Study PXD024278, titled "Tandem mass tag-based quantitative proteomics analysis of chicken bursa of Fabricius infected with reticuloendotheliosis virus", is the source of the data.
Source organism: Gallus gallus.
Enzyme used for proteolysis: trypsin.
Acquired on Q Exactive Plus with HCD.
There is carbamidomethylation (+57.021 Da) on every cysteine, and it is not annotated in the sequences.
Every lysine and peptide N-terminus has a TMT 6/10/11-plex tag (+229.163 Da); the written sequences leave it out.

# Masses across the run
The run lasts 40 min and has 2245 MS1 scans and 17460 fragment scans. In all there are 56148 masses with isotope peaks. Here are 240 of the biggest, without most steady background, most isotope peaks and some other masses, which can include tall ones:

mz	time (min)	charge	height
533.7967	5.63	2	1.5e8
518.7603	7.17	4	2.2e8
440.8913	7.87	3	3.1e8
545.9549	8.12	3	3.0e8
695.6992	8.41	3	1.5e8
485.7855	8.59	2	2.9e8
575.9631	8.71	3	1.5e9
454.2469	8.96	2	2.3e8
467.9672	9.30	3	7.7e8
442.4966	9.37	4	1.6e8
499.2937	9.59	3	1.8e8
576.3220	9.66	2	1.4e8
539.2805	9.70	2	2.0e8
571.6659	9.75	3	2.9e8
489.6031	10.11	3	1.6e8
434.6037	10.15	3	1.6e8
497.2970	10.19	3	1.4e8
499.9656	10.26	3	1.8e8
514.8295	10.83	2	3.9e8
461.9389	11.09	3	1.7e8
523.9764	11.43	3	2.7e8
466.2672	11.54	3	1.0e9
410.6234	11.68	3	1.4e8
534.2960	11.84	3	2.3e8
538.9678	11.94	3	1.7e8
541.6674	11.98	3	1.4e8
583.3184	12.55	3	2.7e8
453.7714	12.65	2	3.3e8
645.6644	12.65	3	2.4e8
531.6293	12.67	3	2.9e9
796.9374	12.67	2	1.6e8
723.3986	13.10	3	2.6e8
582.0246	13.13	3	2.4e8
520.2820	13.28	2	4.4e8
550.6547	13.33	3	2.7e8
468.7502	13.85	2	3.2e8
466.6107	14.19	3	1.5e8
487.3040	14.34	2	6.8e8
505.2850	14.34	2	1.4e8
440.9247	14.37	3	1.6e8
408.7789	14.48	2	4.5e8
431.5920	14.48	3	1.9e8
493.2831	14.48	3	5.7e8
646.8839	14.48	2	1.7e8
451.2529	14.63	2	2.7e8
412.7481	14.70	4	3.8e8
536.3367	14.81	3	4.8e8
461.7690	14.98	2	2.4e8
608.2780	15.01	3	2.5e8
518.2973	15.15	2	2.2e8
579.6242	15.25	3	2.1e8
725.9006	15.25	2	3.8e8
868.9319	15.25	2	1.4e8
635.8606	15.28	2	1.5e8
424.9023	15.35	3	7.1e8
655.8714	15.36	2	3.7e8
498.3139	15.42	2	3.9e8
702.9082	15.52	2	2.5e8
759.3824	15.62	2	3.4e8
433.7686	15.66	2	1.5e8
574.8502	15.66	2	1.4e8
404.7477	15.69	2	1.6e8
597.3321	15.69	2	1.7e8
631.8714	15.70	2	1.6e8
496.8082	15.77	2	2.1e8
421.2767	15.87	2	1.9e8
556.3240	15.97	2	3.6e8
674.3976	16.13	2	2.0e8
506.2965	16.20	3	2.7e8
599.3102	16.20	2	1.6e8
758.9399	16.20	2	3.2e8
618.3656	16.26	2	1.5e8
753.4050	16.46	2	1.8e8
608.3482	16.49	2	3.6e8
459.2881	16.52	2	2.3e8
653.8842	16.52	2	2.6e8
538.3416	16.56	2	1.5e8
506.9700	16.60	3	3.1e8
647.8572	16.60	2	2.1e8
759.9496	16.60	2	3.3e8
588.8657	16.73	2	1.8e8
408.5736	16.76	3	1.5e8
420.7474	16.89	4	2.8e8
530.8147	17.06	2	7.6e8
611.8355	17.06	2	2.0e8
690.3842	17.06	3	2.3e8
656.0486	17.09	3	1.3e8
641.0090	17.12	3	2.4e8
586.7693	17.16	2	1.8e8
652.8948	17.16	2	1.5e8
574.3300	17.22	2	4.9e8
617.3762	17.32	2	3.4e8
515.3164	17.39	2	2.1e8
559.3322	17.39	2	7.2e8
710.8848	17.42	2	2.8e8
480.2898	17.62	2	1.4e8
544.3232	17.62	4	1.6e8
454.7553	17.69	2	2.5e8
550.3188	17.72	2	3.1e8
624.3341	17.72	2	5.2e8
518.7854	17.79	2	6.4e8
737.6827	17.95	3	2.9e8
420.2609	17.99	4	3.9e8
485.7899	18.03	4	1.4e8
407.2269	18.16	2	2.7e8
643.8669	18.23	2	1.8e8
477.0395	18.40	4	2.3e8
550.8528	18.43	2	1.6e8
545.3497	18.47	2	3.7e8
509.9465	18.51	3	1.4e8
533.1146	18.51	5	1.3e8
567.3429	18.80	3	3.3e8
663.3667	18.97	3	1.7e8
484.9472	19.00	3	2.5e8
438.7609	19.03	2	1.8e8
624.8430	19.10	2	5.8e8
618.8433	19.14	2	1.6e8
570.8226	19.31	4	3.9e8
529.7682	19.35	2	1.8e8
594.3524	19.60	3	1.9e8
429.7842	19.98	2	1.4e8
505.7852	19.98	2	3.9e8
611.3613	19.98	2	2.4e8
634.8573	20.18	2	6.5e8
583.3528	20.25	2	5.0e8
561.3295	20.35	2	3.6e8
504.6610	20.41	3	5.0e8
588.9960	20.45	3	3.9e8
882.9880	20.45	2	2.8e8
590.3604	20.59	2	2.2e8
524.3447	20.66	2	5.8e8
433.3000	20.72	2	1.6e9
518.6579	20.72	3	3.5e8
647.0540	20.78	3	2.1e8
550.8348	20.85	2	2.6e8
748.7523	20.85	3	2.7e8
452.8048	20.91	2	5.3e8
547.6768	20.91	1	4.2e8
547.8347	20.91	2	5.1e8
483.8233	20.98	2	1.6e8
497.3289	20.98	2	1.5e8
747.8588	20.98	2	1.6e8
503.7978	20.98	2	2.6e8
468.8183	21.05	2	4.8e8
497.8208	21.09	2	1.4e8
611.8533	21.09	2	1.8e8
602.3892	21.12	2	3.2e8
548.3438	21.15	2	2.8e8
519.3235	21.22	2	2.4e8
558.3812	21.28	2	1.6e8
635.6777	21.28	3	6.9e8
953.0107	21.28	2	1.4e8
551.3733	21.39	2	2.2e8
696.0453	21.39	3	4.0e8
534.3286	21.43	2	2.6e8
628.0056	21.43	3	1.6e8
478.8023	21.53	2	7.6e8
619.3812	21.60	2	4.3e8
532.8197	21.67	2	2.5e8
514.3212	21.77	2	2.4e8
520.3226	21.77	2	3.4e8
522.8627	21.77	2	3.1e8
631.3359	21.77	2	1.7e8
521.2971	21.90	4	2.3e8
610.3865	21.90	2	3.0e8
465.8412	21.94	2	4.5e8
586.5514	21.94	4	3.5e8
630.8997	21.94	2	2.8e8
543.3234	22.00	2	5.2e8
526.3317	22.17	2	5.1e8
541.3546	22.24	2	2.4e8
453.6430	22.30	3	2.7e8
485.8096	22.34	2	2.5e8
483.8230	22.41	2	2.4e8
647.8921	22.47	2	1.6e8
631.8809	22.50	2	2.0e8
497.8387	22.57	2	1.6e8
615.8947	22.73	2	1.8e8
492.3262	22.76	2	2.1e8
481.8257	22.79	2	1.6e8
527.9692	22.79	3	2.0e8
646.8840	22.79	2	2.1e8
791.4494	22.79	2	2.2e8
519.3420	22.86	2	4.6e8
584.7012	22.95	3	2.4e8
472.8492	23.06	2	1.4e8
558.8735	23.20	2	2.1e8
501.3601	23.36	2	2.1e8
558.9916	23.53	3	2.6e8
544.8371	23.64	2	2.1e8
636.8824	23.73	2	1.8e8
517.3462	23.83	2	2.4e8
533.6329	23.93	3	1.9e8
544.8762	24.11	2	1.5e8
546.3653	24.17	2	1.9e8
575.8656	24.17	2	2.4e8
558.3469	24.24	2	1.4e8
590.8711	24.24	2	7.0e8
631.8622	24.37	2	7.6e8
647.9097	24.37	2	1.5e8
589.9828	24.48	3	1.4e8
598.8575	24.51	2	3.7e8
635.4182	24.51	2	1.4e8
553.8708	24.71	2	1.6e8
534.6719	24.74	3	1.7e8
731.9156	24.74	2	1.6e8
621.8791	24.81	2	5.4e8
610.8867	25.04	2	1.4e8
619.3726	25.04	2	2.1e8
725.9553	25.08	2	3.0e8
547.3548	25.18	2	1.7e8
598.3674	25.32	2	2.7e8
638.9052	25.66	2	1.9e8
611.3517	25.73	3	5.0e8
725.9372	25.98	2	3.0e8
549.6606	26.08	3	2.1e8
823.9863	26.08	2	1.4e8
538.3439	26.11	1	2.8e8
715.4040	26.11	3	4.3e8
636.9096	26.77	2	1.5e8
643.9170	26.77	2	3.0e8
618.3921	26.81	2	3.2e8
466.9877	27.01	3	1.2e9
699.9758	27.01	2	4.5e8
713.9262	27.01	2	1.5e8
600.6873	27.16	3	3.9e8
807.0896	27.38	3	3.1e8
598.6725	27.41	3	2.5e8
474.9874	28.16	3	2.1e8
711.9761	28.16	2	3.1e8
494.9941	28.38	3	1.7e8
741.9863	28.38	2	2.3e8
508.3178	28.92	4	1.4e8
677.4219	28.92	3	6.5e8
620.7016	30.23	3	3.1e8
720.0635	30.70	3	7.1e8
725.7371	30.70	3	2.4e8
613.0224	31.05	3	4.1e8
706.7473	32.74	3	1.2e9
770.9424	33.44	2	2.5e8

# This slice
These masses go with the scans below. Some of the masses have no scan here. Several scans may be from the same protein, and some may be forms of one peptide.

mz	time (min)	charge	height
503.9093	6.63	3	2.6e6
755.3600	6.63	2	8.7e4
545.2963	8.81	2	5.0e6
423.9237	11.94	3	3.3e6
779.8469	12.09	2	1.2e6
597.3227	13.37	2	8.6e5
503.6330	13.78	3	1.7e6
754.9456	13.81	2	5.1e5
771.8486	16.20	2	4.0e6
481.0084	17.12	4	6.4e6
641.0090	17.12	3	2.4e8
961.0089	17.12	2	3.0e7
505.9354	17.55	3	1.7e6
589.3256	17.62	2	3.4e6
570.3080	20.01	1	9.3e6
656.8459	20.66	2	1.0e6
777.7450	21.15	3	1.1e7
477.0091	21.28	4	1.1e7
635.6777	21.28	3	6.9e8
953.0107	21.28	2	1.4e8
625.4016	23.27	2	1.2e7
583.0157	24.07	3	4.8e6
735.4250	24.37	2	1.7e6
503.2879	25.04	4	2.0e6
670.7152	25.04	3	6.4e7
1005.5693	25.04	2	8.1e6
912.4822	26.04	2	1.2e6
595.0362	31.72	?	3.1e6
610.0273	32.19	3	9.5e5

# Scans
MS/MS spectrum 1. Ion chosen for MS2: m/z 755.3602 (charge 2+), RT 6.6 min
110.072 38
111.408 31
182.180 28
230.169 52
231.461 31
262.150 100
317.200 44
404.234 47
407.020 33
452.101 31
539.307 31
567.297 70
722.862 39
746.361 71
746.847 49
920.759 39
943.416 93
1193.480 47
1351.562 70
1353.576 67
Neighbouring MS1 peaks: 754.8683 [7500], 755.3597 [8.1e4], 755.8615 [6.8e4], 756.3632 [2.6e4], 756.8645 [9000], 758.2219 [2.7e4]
Hits:
- SSYPSSGHSESR (90%)
Peak labels:
y2 262.15
y9 943.42
p-H2O++ 746.36
b3 567.30
cleaved tag 230.17
p-NH3++ 746.85
b2 404.23
b1 317.20
Imm-H 110.07
a3 539.31

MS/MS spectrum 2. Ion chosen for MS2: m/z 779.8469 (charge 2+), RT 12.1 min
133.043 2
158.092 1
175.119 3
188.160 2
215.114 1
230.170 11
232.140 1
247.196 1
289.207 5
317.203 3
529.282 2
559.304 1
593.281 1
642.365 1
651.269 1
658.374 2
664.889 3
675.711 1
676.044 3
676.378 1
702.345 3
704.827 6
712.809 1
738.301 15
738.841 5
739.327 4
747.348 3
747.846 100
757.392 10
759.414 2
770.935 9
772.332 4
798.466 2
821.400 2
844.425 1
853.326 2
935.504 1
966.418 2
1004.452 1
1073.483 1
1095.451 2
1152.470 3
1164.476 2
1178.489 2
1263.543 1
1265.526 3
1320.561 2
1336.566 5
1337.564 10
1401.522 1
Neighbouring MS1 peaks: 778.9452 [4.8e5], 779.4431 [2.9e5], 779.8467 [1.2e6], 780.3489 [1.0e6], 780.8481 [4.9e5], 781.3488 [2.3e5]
Hits:
- SM(ox)ELDSCCVGR (99%)
Peak labels:
p-CH4SO++ 747.85
y6 738.30
cleaved tag 230.17
b5-CH4SO 757.39
a1 289.21
y1 175.12
b1 317.20
y8 966.42
b3-CH4SO 529.28
b5 821.40
y9 1095.45
y10-CH4SO 1178.49
y7 853.33
Imm-C(cam) 133.04
b6-CH4SO 844.43
y2-NH3 215.11
y1-NH3 158.09
b3 593.28
b7-CH4SO 1004.45
b4-CH4SO 642.37
y2 232.14
y5 651.27

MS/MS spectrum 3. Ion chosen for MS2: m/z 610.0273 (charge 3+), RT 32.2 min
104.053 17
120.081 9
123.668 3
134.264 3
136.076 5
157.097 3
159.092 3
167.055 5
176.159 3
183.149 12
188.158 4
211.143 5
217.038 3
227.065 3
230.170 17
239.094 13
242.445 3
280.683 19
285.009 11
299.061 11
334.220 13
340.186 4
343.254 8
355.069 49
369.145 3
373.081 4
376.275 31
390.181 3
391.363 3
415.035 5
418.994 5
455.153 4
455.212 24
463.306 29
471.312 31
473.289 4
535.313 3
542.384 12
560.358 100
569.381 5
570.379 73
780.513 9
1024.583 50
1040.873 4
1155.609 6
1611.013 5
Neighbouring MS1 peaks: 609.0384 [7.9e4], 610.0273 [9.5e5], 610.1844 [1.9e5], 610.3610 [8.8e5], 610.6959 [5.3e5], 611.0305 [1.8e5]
Hits:
- IQVPIEDMLPSK (99%)
Peak labels:
y3 560.36
b3 570.38
b7 1024.58
b2 471.31
y1 376.28
y2 463.31
internal PIED 455.21
y3++ 280.68
Imm-M 104.05
cleaved tag 230.17
a3 542.38
internal PI-CO 183.15
b5 780.51
b1 343.25
internal PI 211.14
internal PIE 340.19

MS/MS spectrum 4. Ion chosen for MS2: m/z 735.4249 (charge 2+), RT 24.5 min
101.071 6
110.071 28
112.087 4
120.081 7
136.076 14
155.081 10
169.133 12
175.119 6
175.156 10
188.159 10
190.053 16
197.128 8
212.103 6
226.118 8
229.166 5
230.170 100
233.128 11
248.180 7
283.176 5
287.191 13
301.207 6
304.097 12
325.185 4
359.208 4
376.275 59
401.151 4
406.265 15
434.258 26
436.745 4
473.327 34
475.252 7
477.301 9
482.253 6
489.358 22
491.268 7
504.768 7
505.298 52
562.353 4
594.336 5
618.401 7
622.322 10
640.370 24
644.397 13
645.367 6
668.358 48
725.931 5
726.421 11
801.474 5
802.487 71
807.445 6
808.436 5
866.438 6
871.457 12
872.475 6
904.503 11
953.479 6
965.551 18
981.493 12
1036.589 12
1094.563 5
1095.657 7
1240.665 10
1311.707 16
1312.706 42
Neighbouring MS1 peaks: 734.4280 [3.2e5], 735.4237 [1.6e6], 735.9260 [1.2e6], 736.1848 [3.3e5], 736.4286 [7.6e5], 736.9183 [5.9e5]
Hits:
- GFAYPSELK (99%)
Peak labels:
cleaved tag 230.17
y5 802.49
y1 376.28
b3 505.30
b4 668.36
b2 434.26
y2 489.36
y6 965.55
a2 406.27
Imm-Y 136.08
b1 287.19
y7 1036.59
b7 981.49
p-H2O++ 726.42
a3 477.30
Imm-F 120.08
y3 618.40
b8 1094.56

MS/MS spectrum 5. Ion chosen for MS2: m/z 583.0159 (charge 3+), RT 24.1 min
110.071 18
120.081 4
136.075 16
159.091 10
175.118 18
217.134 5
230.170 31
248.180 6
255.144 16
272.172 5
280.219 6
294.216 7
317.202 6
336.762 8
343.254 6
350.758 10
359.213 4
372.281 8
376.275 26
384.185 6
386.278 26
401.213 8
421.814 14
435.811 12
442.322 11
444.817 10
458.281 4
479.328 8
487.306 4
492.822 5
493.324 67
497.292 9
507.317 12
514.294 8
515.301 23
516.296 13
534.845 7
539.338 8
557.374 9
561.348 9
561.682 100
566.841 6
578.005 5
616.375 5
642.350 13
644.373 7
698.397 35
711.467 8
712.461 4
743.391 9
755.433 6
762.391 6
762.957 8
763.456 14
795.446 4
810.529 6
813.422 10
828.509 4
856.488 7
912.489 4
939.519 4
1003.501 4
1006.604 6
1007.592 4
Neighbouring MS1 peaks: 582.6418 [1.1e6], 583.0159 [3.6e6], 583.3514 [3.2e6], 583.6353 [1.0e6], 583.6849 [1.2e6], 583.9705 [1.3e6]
Hits:
- KLAVN(deam)M(ox)VPFPR (99%)
Peak labels:
p-CH4SO+++ 561.68
b5++ 493.32
y6-CH4SO 698.40
cleaved tag 230.17
b3++ 386.28
y1 175.12
y2-NH3 255.14
y4 516.30
b4++ 435.81
b2++ 350.76
y7-CH4SO 813.42
b1++ 294.22
b6++ 566.84
y6 762.39
b7++ 616.38
y2 272.17
y8-CH4SO 912.49
Imm-F 120.08

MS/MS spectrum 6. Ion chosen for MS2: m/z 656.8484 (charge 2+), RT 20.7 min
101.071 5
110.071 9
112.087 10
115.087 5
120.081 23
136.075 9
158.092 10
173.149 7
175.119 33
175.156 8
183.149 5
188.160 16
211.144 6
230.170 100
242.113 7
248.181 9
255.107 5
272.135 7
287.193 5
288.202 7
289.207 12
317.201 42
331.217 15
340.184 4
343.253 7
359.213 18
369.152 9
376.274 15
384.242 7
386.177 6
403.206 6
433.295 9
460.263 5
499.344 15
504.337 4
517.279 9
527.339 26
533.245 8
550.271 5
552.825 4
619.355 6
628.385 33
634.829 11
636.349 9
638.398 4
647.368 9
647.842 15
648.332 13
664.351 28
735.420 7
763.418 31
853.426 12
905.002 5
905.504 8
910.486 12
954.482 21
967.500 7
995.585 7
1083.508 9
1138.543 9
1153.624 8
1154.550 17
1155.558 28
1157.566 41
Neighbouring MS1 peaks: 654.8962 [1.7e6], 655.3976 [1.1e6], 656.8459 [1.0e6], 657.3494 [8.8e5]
Hits:
- ETGFVFGGNR (99%)
Peak labels:
cleaved tag 230.17
y1 175.12
b5 763.42
b4 664.35
Imm-F 120.08
y9 954.48
b1 359.21
p-H2O++ 647.84
a1 331.22
p-NH3++ 648.33
b6 910.49
y8 853.43
Imm-R-NH3 112.09
y1-NH3 158.09
b3 517.28
y5-NH3 533.25
a5 735.42
y2-NH3 272.14
b7 967.50
y4 403.21
y4-NH3 386.18
b2 460.26
y5 550.27

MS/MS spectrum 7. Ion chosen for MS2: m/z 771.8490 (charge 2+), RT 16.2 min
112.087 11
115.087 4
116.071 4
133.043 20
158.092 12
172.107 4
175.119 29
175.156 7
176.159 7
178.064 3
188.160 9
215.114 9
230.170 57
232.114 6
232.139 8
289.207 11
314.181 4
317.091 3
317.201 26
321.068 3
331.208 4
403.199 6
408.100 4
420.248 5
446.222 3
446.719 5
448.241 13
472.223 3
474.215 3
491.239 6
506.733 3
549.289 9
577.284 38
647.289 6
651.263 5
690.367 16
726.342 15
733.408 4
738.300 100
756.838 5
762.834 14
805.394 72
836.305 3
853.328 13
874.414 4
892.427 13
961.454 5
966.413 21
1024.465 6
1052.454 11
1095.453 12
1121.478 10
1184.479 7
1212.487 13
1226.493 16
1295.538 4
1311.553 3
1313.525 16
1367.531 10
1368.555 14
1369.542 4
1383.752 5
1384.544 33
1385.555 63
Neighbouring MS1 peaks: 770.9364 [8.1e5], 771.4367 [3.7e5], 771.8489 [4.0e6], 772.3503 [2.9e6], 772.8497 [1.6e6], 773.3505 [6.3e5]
Against scan 2, the neutral mass is about 16.00 Da lighter. Recurring here: that scan's b1, y1, y2, y5, y6, y7, y8 and y9. Shifted by that mass: that scan's b3 to 577.28, b5 to 805.39.
Hits:
- SMELDSCCVGR (99%)
Peak labels:
y6 738.30
b5 805.39
cleaved tag 230.17
b3 577.28
y1 175.12
b1 317.20
y8 966.41
Imm-C(cam) 133.04
b4 690.37
y10 1226.49
b2 448.24
b6 892.43
b8 1212.49
y7 853.33
y1-NH3 158.09
y9 1095.45
b7 1052.45
a1 289.21
Imm-R-NH3 112.09
a3 549.29
y2-NH3 215.11
y2 232.14
a7 1024.47
y4 491.24
a2 420.25
y5 651.26
b6-H2O 874.41
y3 331.21
y3-NH3 314.18
internal SCC 408.10
y4-NH3 474.22
b9 1311.55
y7-NH3 836.31
internal CC 321.07

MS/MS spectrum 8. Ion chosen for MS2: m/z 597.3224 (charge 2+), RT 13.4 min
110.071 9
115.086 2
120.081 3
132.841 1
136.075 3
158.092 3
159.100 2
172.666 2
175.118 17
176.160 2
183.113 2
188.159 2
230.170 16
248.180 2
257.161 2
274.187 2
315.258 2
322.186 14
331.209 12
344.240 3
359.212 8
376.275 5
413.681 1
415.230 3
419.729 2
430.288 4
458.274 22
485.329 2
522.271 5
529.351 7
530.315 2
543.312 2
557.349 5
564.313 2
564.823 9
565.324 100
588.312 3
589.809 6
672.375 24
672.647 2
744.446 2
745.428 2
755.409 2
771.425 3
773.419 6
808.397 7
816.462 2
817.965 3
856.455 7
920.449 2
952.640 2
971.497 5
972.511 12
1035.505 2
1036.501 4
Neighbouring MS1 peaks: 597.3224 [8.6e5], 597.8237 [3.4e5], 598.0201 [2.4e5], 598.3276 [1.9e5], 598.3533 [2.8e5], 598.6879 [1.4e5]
Hits:
- EVVDTM(ox)VR (99%)
Peak labels:
p-CH4SO++ 565.32
b4 672.38
b2 458.27
y1 175.12
cleaved tag 230.17
b1 359.21
b6-CH4SO 856.46
a3 529.35
b5 773.42
y4 522.27
b3 557.35
a2 430.29
p-H2O++ 588.31
y1-NH3 158.09
y2-NH3 257.16
a5 745.43
y2 274.19
b5-H2O 755.41
b6 920.45

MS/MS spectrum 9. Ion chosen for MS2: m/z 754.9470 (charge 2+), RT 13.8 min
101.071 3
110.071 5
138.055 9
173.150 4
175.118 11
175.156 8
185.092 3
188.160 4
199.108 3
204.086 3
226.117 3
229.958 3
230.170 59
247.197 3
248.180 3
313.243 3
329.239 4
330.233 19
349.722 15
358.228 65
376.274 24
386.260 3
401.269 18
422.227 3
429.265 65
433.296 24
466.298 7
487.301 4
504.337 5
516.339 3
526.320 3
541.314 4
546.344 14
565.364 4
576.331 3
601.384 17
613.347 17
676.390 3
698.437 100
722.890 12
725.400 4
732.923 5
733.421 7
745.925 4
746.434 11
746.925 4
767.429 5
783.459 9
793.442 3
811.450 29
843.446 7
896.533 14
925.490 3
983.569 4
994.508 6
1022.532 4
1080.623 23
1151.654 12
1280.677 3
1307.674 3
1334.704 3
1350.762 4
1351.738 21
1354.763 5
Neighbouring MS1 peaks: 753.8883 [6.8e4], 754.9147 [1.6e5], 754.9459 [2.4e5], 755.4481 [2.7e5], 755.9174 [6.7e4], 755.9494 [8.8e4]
Hits:
- QAPSPTPPQK (99%)
Peak labels:
y4 698.44
b1 358.23
b2 429.27
cleaved tag 230.17
b6 811.45
y1 376.27
y8 1080.62
a1 330.23
a2 401.27
b4 613.35
y3 601.38
y6 896.53
y9 1151.65
p-NH3++ 746.43
a6 783.46
y2 504.34
y7 983.57
y2-NH3 487.30
b3 526.32
Imm-Q 101.07
y9++ 576.33
b6-H2O 793.44
internal PQ 226.12
internal PS 185.09
internal PT 199.11

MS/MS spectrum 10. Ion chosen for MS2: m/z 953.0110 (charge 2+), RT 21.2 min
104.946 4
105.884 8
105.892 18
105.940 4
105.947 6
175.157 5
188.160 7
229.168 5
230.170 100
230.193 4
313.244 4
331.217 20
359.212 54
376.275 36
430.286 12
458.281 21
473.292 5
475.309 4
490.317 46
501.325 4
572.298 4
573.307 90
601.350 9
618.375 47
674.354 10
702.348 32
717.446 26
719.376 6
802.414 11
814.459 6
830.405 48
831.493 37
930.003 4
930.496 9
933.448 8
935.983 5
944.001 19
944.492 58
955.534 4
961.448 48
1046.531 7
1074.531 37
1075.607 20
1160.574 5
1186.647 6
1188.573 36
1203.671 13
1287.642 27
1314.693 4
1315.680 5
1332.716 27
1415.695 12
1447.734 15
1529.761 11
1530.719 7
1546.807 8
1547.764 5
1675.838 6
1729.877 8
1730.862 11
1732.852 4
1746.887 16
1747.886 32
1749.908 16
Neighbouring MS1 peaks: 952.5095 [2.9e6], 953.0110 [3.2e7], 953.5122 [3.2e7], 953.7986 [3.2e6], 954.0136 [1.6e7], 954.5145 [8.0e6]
Hits:
- EVDEQMLNVQNK (99%)
Peak labels:
cleaved tag 230.17
b3 573.31
p-NH3++ 944.49
b1 359.21
b5 830.41
b6 961.45
y3 618.38
y2 490.32
b7 1074.53
y5 831.49
b8 1188.57
y1 376.28
b4 702.35
y9 1332.72
b9 1287.64
y4 717.45
b2 458.28
y7 1075.61
a1 331.22
p-H2O++ 944.00
y10 1447.73
y8 1203.67
b10 1415.70
a2 430.29
a5 802.41
a4 674.35
y3-NH3 601.35
a6 933.45
y11 1546.81
a7 1046.53
y8-NH3 1186.65
y5-NH3 814.46
y9-NH3 1315.68
y2-NH3 473.29
a8 1160.57
y9-H2O 1314.69

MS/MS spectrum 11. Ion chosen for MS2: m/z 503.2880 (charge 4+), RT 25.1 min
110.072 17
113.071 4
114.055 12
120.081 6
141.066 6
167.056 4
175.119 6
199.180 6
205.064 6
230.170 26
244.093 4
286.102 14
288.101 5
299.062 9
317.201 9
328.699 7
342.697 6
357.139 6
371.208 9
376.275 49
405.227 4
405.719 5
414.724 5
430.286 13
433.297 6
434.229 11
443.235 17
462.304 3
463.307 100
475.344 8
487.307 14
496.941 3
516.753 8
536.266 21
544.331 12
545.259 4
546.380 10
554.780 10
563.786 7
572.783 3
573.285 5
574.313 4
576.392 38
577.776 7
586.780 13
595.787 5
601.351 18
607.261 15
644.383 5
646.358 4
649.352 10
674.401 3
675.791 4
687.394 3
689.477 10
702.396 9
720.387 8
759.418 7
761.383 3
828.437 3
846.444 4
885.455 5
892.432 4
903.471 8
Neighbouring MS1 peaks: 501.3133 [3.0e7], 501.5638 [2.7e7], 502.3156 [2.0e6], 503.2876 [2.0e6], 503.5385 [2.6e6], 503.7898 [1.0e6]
Hits:
- SLGGGTGSGM(ox)GTLLISK (99%)
Peak labels:
y2 463.31
y1 376.28
y3 576.39
cleaved tag 230.17
b5 601.35
b3 487.31
b2 430.29
b4 544.33
y4 689.48
b1 317.20
b6 702.40
b9 903.47
b7 759.42
internal GM(ox) 205.06
b9-H2O 885.46
y11-NH3++ 646.36
b8 846.44
a6 674.40
b8-H2O 828.44

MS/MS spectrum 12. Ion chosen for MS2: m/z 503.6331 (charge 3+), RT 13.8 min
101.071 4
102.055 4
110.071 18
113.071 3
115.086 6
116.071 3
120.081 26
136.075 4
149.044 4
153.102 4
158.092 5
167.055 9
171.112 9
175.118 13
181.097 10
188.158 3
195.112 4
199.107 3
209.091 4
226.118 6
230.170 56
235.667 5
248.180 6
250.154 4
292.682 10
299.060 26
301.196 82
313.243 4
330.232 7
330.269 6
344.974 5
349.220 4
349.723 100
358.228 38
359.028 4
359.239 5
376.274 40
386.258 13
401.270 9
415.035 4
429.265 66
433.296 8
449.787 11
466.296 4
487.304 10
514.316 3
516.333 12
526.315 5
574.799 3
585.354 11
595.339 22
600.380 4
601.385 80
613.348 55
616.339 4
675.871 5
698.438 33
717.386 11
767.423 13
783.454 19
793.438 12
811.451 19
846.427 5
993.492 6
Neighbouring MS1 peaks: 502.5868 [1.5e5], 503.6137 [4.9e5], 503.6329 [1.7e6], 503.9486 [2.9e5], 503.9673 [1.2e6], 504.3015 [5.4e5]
Same neutral mass as scan 9, in a different charge state and at about the same time. Recurring here: scan 9's b1, b2, b3, b4, b6, y1, y3 and y4.
Hits:
- QAPSPTPPQK (99%)
Peak labels:
y4++ 349.72
y3++ 301.20
y3 601.39
b2 429.27
cleaved tag 230.17
b4 613.35
y1 376.27
b1 358.23
y4 698.44
b4-H2O 595.34
b6 811.45
a6 783.45
b6-H2O 793.44
a4 585.35
y2-NH3 487.30
y3-NH3++ 292.68
internal PT-H2O 181.10
a2 401.27
internal PT-CO 171.11
a1 330.23
internal PQ 226.12
b3 526.32
internal PP 195.11
Imm-Q 101.07
internal PT 199.11

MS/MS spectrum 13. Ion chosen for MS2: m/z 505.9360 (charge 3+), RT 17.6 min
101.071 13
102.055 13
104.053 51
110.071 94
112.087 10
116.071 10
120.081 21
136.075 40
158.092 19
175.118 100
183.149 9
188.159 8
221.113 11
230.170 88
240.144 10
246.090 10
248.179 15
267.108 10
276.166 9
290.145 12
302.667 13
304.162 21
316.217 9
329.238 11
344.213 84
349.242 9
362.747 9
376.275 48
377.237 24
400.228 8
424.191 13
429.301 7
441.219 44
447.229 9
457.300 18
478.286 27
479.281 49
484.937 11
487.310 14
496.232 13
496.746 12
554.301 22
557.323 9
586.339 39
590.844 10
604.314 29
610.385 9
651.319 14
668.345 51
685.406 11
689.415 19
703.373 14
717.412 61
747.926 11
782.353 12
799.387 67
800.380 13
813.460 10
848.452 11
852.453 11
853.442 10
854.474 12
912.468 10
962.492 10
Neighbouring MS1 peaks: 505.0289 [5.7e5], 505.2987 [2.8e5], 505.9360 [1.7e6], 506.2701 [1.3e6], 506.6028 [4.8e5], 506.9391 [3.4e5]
Hits:
- NYPIMNIHER (99%)
Peak labels:
y1 175.12
Imm-H 110.07
cleaved tag 230.17
b1 344.21
y6 799.39
b4 717.41
y5 668.35
Imm-M 104.05
a2 479.28
y3 441.22
Imm-Y 136.08
y4 554.30
y2 304.16
a4 689.42
y1-NH3 158.09
y5-NH3 651.32
y3-NH3 424.19
internal MNIH 496.23
Imm-E 102.06
y8-NH3++ 496.75
y6-NH3 782.35
b5 848.45
y3++ 221.11
Imm-R-NH3 112.09
internal HE 267.11
y7 912.47
internal MN 246.09
b6 962.49
a1 316.22
Likely co-fragmented peptide: NIEVQVAQETR [z=3] - y2 276.17, b3 586.34, b4 685.41, y6 703.37, b5 813.46

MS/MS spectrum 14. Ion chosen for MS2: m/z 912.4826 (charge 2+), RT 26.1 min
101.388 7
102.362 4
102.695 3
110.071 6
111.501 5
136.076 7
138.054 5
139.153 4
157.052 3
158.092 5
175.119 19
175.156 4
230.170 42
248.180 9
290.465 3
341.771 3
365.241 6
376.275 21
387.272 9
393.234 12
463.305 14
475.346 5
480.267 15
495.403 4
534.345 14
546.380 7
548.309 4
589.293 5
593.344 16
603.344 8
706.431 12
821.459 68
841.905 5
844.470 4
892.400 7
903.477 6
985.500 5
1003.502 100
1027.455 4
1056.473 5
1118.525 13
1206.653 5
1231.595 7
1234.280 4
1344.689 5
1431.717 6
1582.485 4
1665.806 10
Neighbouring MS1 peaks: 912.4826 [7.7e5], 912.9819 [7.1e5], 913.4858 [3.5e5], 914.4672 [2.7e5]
Hits:
- YSLIDPSSESEVIR (99%)
Peak labels:
y9 1003.50
b5 821.46
cleaved tag 230.17
y1 175.12
b3 593.34
b2 480.27
y10 1118.53
b1 393.23
b4 706.43
y3 387.27
y5 603.34
y11 1231.60
Imm-Y 136.08
a1 365.24
y13 1431.72
p-H2O++ 903.48
y12 1344.69
y9-H2O 985.50
y1-NH3 158.09

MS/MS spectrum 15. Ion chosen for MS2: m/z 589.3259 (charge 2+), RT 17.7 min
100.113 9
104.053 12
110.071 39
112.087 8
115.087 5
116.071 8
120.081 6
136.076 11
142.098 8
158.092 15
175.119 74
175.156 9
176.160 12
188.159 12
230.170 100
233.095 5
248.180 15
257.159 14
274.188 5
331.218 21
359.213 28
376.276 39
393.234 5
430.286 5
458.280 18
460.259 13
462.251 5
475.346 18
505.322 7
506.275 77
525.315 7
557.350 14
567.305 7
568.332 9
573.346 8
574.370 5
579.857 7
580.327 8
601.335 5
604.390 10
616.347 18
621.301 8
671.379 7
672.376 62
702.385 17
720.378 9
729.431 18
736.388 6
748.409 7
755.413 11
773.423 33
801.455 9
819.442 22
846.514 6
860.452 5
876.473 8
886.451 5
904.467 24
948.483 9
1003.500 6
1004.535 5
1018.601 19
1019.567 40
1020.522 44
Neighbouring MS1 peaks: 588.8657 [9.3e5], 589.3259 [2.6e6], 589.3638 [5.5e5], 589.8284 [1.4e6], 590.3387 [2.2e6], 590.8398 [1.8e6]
Relative to scan 8, the neutral mass is about 15.99 Da lighter. The peaks in common include scan 8's b1, b2, b3, b4, b5, y1 and y2. Shifted by that mass: scan 8's b6 to 904.47, y4 to 506.28.
Hits:
- EVVDTMVR (99%)
Peak labels:
cleaved tag 230.17
y4 506.28
y1 175.12
b4 672.38
b5 773.42
b1 359.21
b6 904.47
y7 819.44
a1 331.22
b2 458.28
y1-NH3 158.09
b3 557.35
y2-NH3 257.16
Imm-M 104.05
b5-H2O 755.41
y6 720.38
a6 876.47
Imm-R-NH3 112.09
p-H2O++ 580.33
y5 621.30
y2 274.19
b6-H2O 886.45
a2 430.29
internal TM 233.10

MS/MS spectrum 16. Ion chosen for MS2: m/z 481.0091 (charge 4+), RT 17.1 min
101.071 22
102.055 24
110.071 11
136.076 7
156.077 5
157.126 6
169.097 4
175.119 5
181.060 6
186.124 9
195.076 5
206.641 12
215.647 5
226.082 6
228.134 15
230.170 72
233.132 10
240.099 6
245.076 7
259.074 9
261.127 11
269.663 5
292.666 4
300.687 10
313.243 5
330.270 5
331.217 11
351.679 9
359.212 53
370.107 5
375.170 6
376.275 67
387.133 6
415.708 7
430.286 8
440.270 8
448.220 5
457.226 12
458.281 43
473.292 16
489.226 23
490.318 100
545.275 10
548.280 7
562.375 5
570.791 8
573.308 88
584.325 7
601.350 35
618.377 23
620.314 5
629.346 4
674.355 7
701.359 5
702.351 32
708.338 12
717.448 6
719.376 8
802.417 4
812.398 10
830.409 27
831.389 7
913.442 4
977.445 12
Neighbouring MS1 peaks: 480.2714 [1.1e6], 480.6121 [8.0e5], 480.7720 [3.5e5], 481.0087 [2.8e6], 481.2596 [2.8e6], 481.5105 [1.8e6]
Compared with scan 10, this peptide measures about 16.00 Da heavier. Shared peaks include scan 10's b2, b3, b4, b5, y1, y2, y3 and y4. Shifted by that mass: scan 10's b6 to 977.45.
Hits:
- EVDEQM(ox)LNVQNK (99%)
Peak labels:
y2 490.32
b3 573.31
cleaved tag 230.17
y1 376.28
b1 359.21
b2 458.28
y3-NH3 601.35
b4 702.35
b5 830.41
Imm-E 102.06
y3 618.38
Imm-Q 101.07
y2-NH3 473.29
internal LN 228.13
b6 977.45
a1 331.22
internal M(ox)L 261.13
internal M(ox)L-CO 233.13
b5-H2O 812.40
a2 430.29
b2-H2O 440.27
a4 674.36
internal DE 245.08
internal M(ox)LN 375.17
y4 717.45
a5 802.42
b6-CH4SO 913.44

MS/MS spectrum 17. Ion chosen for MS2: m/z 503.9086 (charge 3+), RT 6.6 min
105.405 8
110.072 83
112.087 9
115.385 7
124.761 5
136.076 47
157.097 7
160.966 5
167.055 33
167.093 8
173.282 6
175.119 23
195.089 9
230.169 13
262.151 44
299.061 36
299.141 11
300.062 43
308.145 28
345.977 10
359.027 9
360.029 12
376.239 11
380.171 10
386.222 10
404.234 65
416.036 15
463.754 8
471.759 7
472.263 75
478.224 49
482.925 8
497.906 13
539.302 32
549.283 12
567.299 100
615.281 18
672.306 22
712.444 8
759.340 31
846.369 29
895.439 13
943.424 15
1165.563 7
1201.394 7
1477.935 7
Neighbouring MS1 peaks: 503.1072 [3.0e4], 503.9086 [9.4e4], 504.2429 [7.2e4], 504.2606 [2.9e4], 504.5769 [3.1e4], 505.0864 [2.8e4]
The same neutral mass as scan 1, in a different charge state and at about the same time. The peaks in common include that scan's b2, b3, y2 and y9.
Hits:
- SSYPSSGHSESR (99%)
Peak labels:
b3 567.30
Imm-H 110.07
b2 404.23
y4 478.22
Imm-Y 136.08
y2 262.15
a3 539.30
y7 759.34
y8 846.37
y5++ 308.15
y1 175.12
y6 672.31
y5 615.28
y9 943.42
b7 895.44
cleaved tag 230.17
p-H2O+++ 497.91
b3-H2O 549.28
a2 376.24
y5-H2O++ 299.14
y7++ 380.17
b2-H2O 386.22
internal GH 195.09
Imm-R-NH3 112.09
internal GH-CO 167.09

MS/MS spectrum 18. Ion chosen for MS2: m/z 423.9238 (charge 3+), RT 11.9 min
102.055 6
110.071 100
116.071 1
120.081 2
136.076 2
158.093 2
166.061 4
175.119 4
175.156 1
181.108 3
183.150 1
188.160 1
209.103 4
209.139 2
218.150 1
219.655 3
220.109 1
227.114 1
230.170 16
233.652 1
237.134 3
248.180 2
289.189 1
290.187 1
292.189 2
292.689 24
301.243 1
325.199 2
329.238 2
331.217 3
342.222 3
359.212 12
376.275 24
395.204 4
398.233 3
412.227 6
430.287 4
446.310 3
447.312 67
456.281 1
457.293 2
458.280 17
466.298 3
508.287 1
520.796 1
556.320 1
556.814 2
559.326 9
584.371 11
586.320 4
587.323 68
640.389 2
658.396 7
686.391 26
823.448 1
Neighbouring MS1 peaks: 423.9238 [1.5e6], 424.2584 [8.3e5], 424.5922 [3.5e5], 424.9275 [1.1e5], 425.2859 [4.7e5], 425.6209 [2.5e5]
Hits:
- EVEVHAK (99%)
Peak labels:
Imm-H 110.07
b3 587.32
y2 447.31
b4 686.39
y1 376.28
y3++ 292.69
b2 458.28
cleaved tag 230.17
b1 359.21
y3 584.37
a3 559.33
a4 658.40
Imm-E 102.06
b5++ 412.23
a2 430.29
internal HA 209.10
y4++ 342.22
internal VH 237.13
a1 331.22
y5-NH3++ 398.23
internal HA-CO 181.11
internal VH-CO 209.14
y6++ 456.28
b5 823.45

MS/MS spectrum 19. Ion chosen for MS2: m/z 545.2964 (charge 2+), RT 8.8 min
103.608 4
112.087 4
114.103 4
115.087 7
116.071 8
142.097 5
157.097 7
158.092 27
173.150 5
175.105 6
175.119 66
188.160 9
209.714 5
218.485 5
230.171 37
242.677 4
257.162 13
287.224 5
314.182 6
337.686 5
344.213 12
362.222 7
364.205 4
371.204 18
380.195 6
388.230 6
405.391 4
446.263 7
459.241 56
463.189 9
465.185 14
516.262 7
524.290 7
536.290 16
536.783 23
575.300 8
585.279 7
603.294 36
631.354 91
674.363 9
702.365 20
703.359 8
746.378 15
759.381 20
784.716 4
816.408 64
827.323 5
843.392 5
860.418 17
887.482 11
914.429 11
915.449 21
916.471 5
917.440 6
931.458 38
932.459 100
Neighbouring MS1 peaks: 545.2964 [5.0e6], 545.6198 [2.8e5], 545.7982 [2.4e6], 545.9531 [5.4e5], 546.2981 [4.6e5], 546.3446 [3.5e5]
Hits:
- NDGSVGGVR (99%)
Peak labels:
y7 631.35
y1 175.12
b7 816.41
b2 459.24
cleaved tag 230.17
b4 603.29
y1-NH3 158.09
p-NH3++ 536.78
b5 702.37
b6 759.38
y4-NH3 371.20
p-H2O++ 536.29
y8 746.38
y2-NH3 257.16
b1 344.21
a5 674.36
a4 575.30
b3 516.26
internal VG 157.10
b4-H2O 585.28
y3-NH3 314.18
y4 388.23
Imm-R-NH3 112.09

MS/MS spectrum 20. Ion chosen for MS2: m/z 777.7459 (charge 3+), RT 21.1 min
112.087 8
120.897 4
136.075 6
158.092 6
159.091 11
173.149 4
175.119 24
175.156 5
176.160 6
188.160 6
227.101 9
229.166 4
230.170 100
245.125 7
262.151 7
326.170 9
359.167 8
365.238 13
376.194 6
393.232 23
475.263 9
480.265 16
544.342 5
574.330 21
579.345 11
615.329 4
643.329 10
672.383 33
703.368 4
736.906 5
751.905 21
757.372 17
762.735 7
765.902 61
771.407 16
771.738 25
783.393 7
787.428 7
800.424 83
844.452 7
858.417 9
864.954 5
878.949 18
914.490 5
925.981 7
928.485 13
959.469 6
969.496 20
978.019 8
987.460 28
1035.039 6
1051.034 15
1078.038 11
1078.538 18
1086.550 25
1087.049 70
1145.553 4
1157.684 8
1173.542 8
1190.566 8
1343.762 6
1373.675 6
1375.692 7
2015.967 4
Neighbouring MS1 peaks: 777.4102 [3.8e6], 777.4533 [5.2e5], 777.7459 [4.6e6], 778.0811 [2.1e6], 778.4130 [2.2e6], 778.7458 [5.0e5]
Hits: unassigned

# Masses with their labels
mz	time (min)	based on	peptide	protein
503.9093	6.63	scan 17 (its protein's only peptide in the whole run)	SSYPSSGHSESR	HMGXB4 (rests on one peptide)
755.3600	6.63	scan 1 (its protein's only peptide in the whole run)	SSYPSSGHSESR	HMGXB4 (rests on one peptide)
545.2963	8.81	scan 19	NDGSVGGVR	CLIP2
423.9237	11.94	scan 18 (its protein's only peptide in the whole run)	EVEVHAK	FTSJ3 (rests on one peptide)
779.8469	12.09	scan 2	SM(ox)ELDSCCVGR	NCOA7
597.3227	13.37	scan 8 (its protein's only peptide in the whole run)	EVVDTM(ox)VR	AGO4 (rests on one peptide)
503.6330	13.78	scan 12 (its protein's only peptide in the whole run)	QAPSPTPPQK	GBA2 (rests on one peptide)
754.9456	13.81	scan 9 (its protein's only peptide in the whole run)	QAPSPTPPQK	GBA2 (rests on one peptide)
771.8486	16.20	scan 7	SMELDSCCVGR	NCOA7
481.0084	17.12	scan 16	EVDEQM(ox)LNVQNK	Tubulin beta-7 chain (P09244)
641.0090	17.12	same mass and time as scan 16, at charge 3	EVDEQM(ox)LNVQNK	Tubulin beta-7 chain (P09244)
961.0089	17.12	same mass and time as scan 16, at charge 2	EVDEQM(ox)LNVQNK	Tubulin beta-7 chain (P09244)
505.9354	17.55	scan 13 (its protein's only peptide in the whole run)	NYPIMNIHER	PCYT2 (rests on one peptide)
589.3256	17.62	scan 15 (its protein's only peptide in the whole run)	EVVDTMVR	AGO4 (rests on one peptide)
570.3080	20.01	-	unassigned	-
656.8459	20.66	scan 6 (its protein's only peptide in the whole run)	ETGFVFGGNR	AGL (rests on one peptide)
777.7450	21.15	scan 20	unassigned	-
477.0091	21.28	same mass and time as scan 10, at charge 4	EVDEQMLNVQNK	Tubulin beta-7 chain (P09244)
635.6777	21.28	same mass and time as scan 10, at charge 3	EVDEQMLNVQNK	Tubulin beta-7 chain (P09244)
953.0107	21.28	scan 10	EVDEQMLNVQNK	Tubulin beta-7 chain (P09244)
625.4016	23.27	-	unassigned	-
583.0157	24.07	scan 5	KLAVN(deam)M(ox)VPFPR	Tubulin beta-7 chain (P09244)
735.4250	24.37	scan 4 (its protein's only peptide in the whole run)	GFAYPSELK	ZNF366 (rests on one peptide)
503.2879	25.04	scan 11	SLGGGTGSGM(ox)GTLLISK	Tubulin beta-7 chain (P09244)
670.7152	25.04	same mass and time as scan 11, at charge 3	SLGGGTGSGM(ox)GTLLISK	Tubulin beta-7 chain (P09244)
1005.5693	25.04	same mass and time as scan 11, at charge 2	SLGGGTGSGM(ox)GTLLISK	Tubulin beta-7 chain (P09244)
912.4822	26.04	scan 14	YSLIDPSSESEVIR	CLIP2
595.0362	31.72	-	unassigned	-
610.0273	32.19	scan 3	IQVPIEDMLPSK	NCOA7

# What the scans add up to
- Scans 2, 3 and 7: 2 peptides of Nuclear receptor coactivator 7 (NCOA7, Q5ZMS4). These scans cover residues 589-599 and 651-662 of its 907 residues.
- Scans 5, 10, 11 and 16: 3 peptides of Tubulin beta-7 chain (P09244). These scans cover residues 138-154, 252-262 and 325-336 of its 444 residues.
- Scans 14 and 19: 2 peptides of CAP-Gly domain containing linker protein 2 (CLIP2, A0A8V1ALZ1). These scans cover residues 111-119 and 966-979 of its 1040 residues.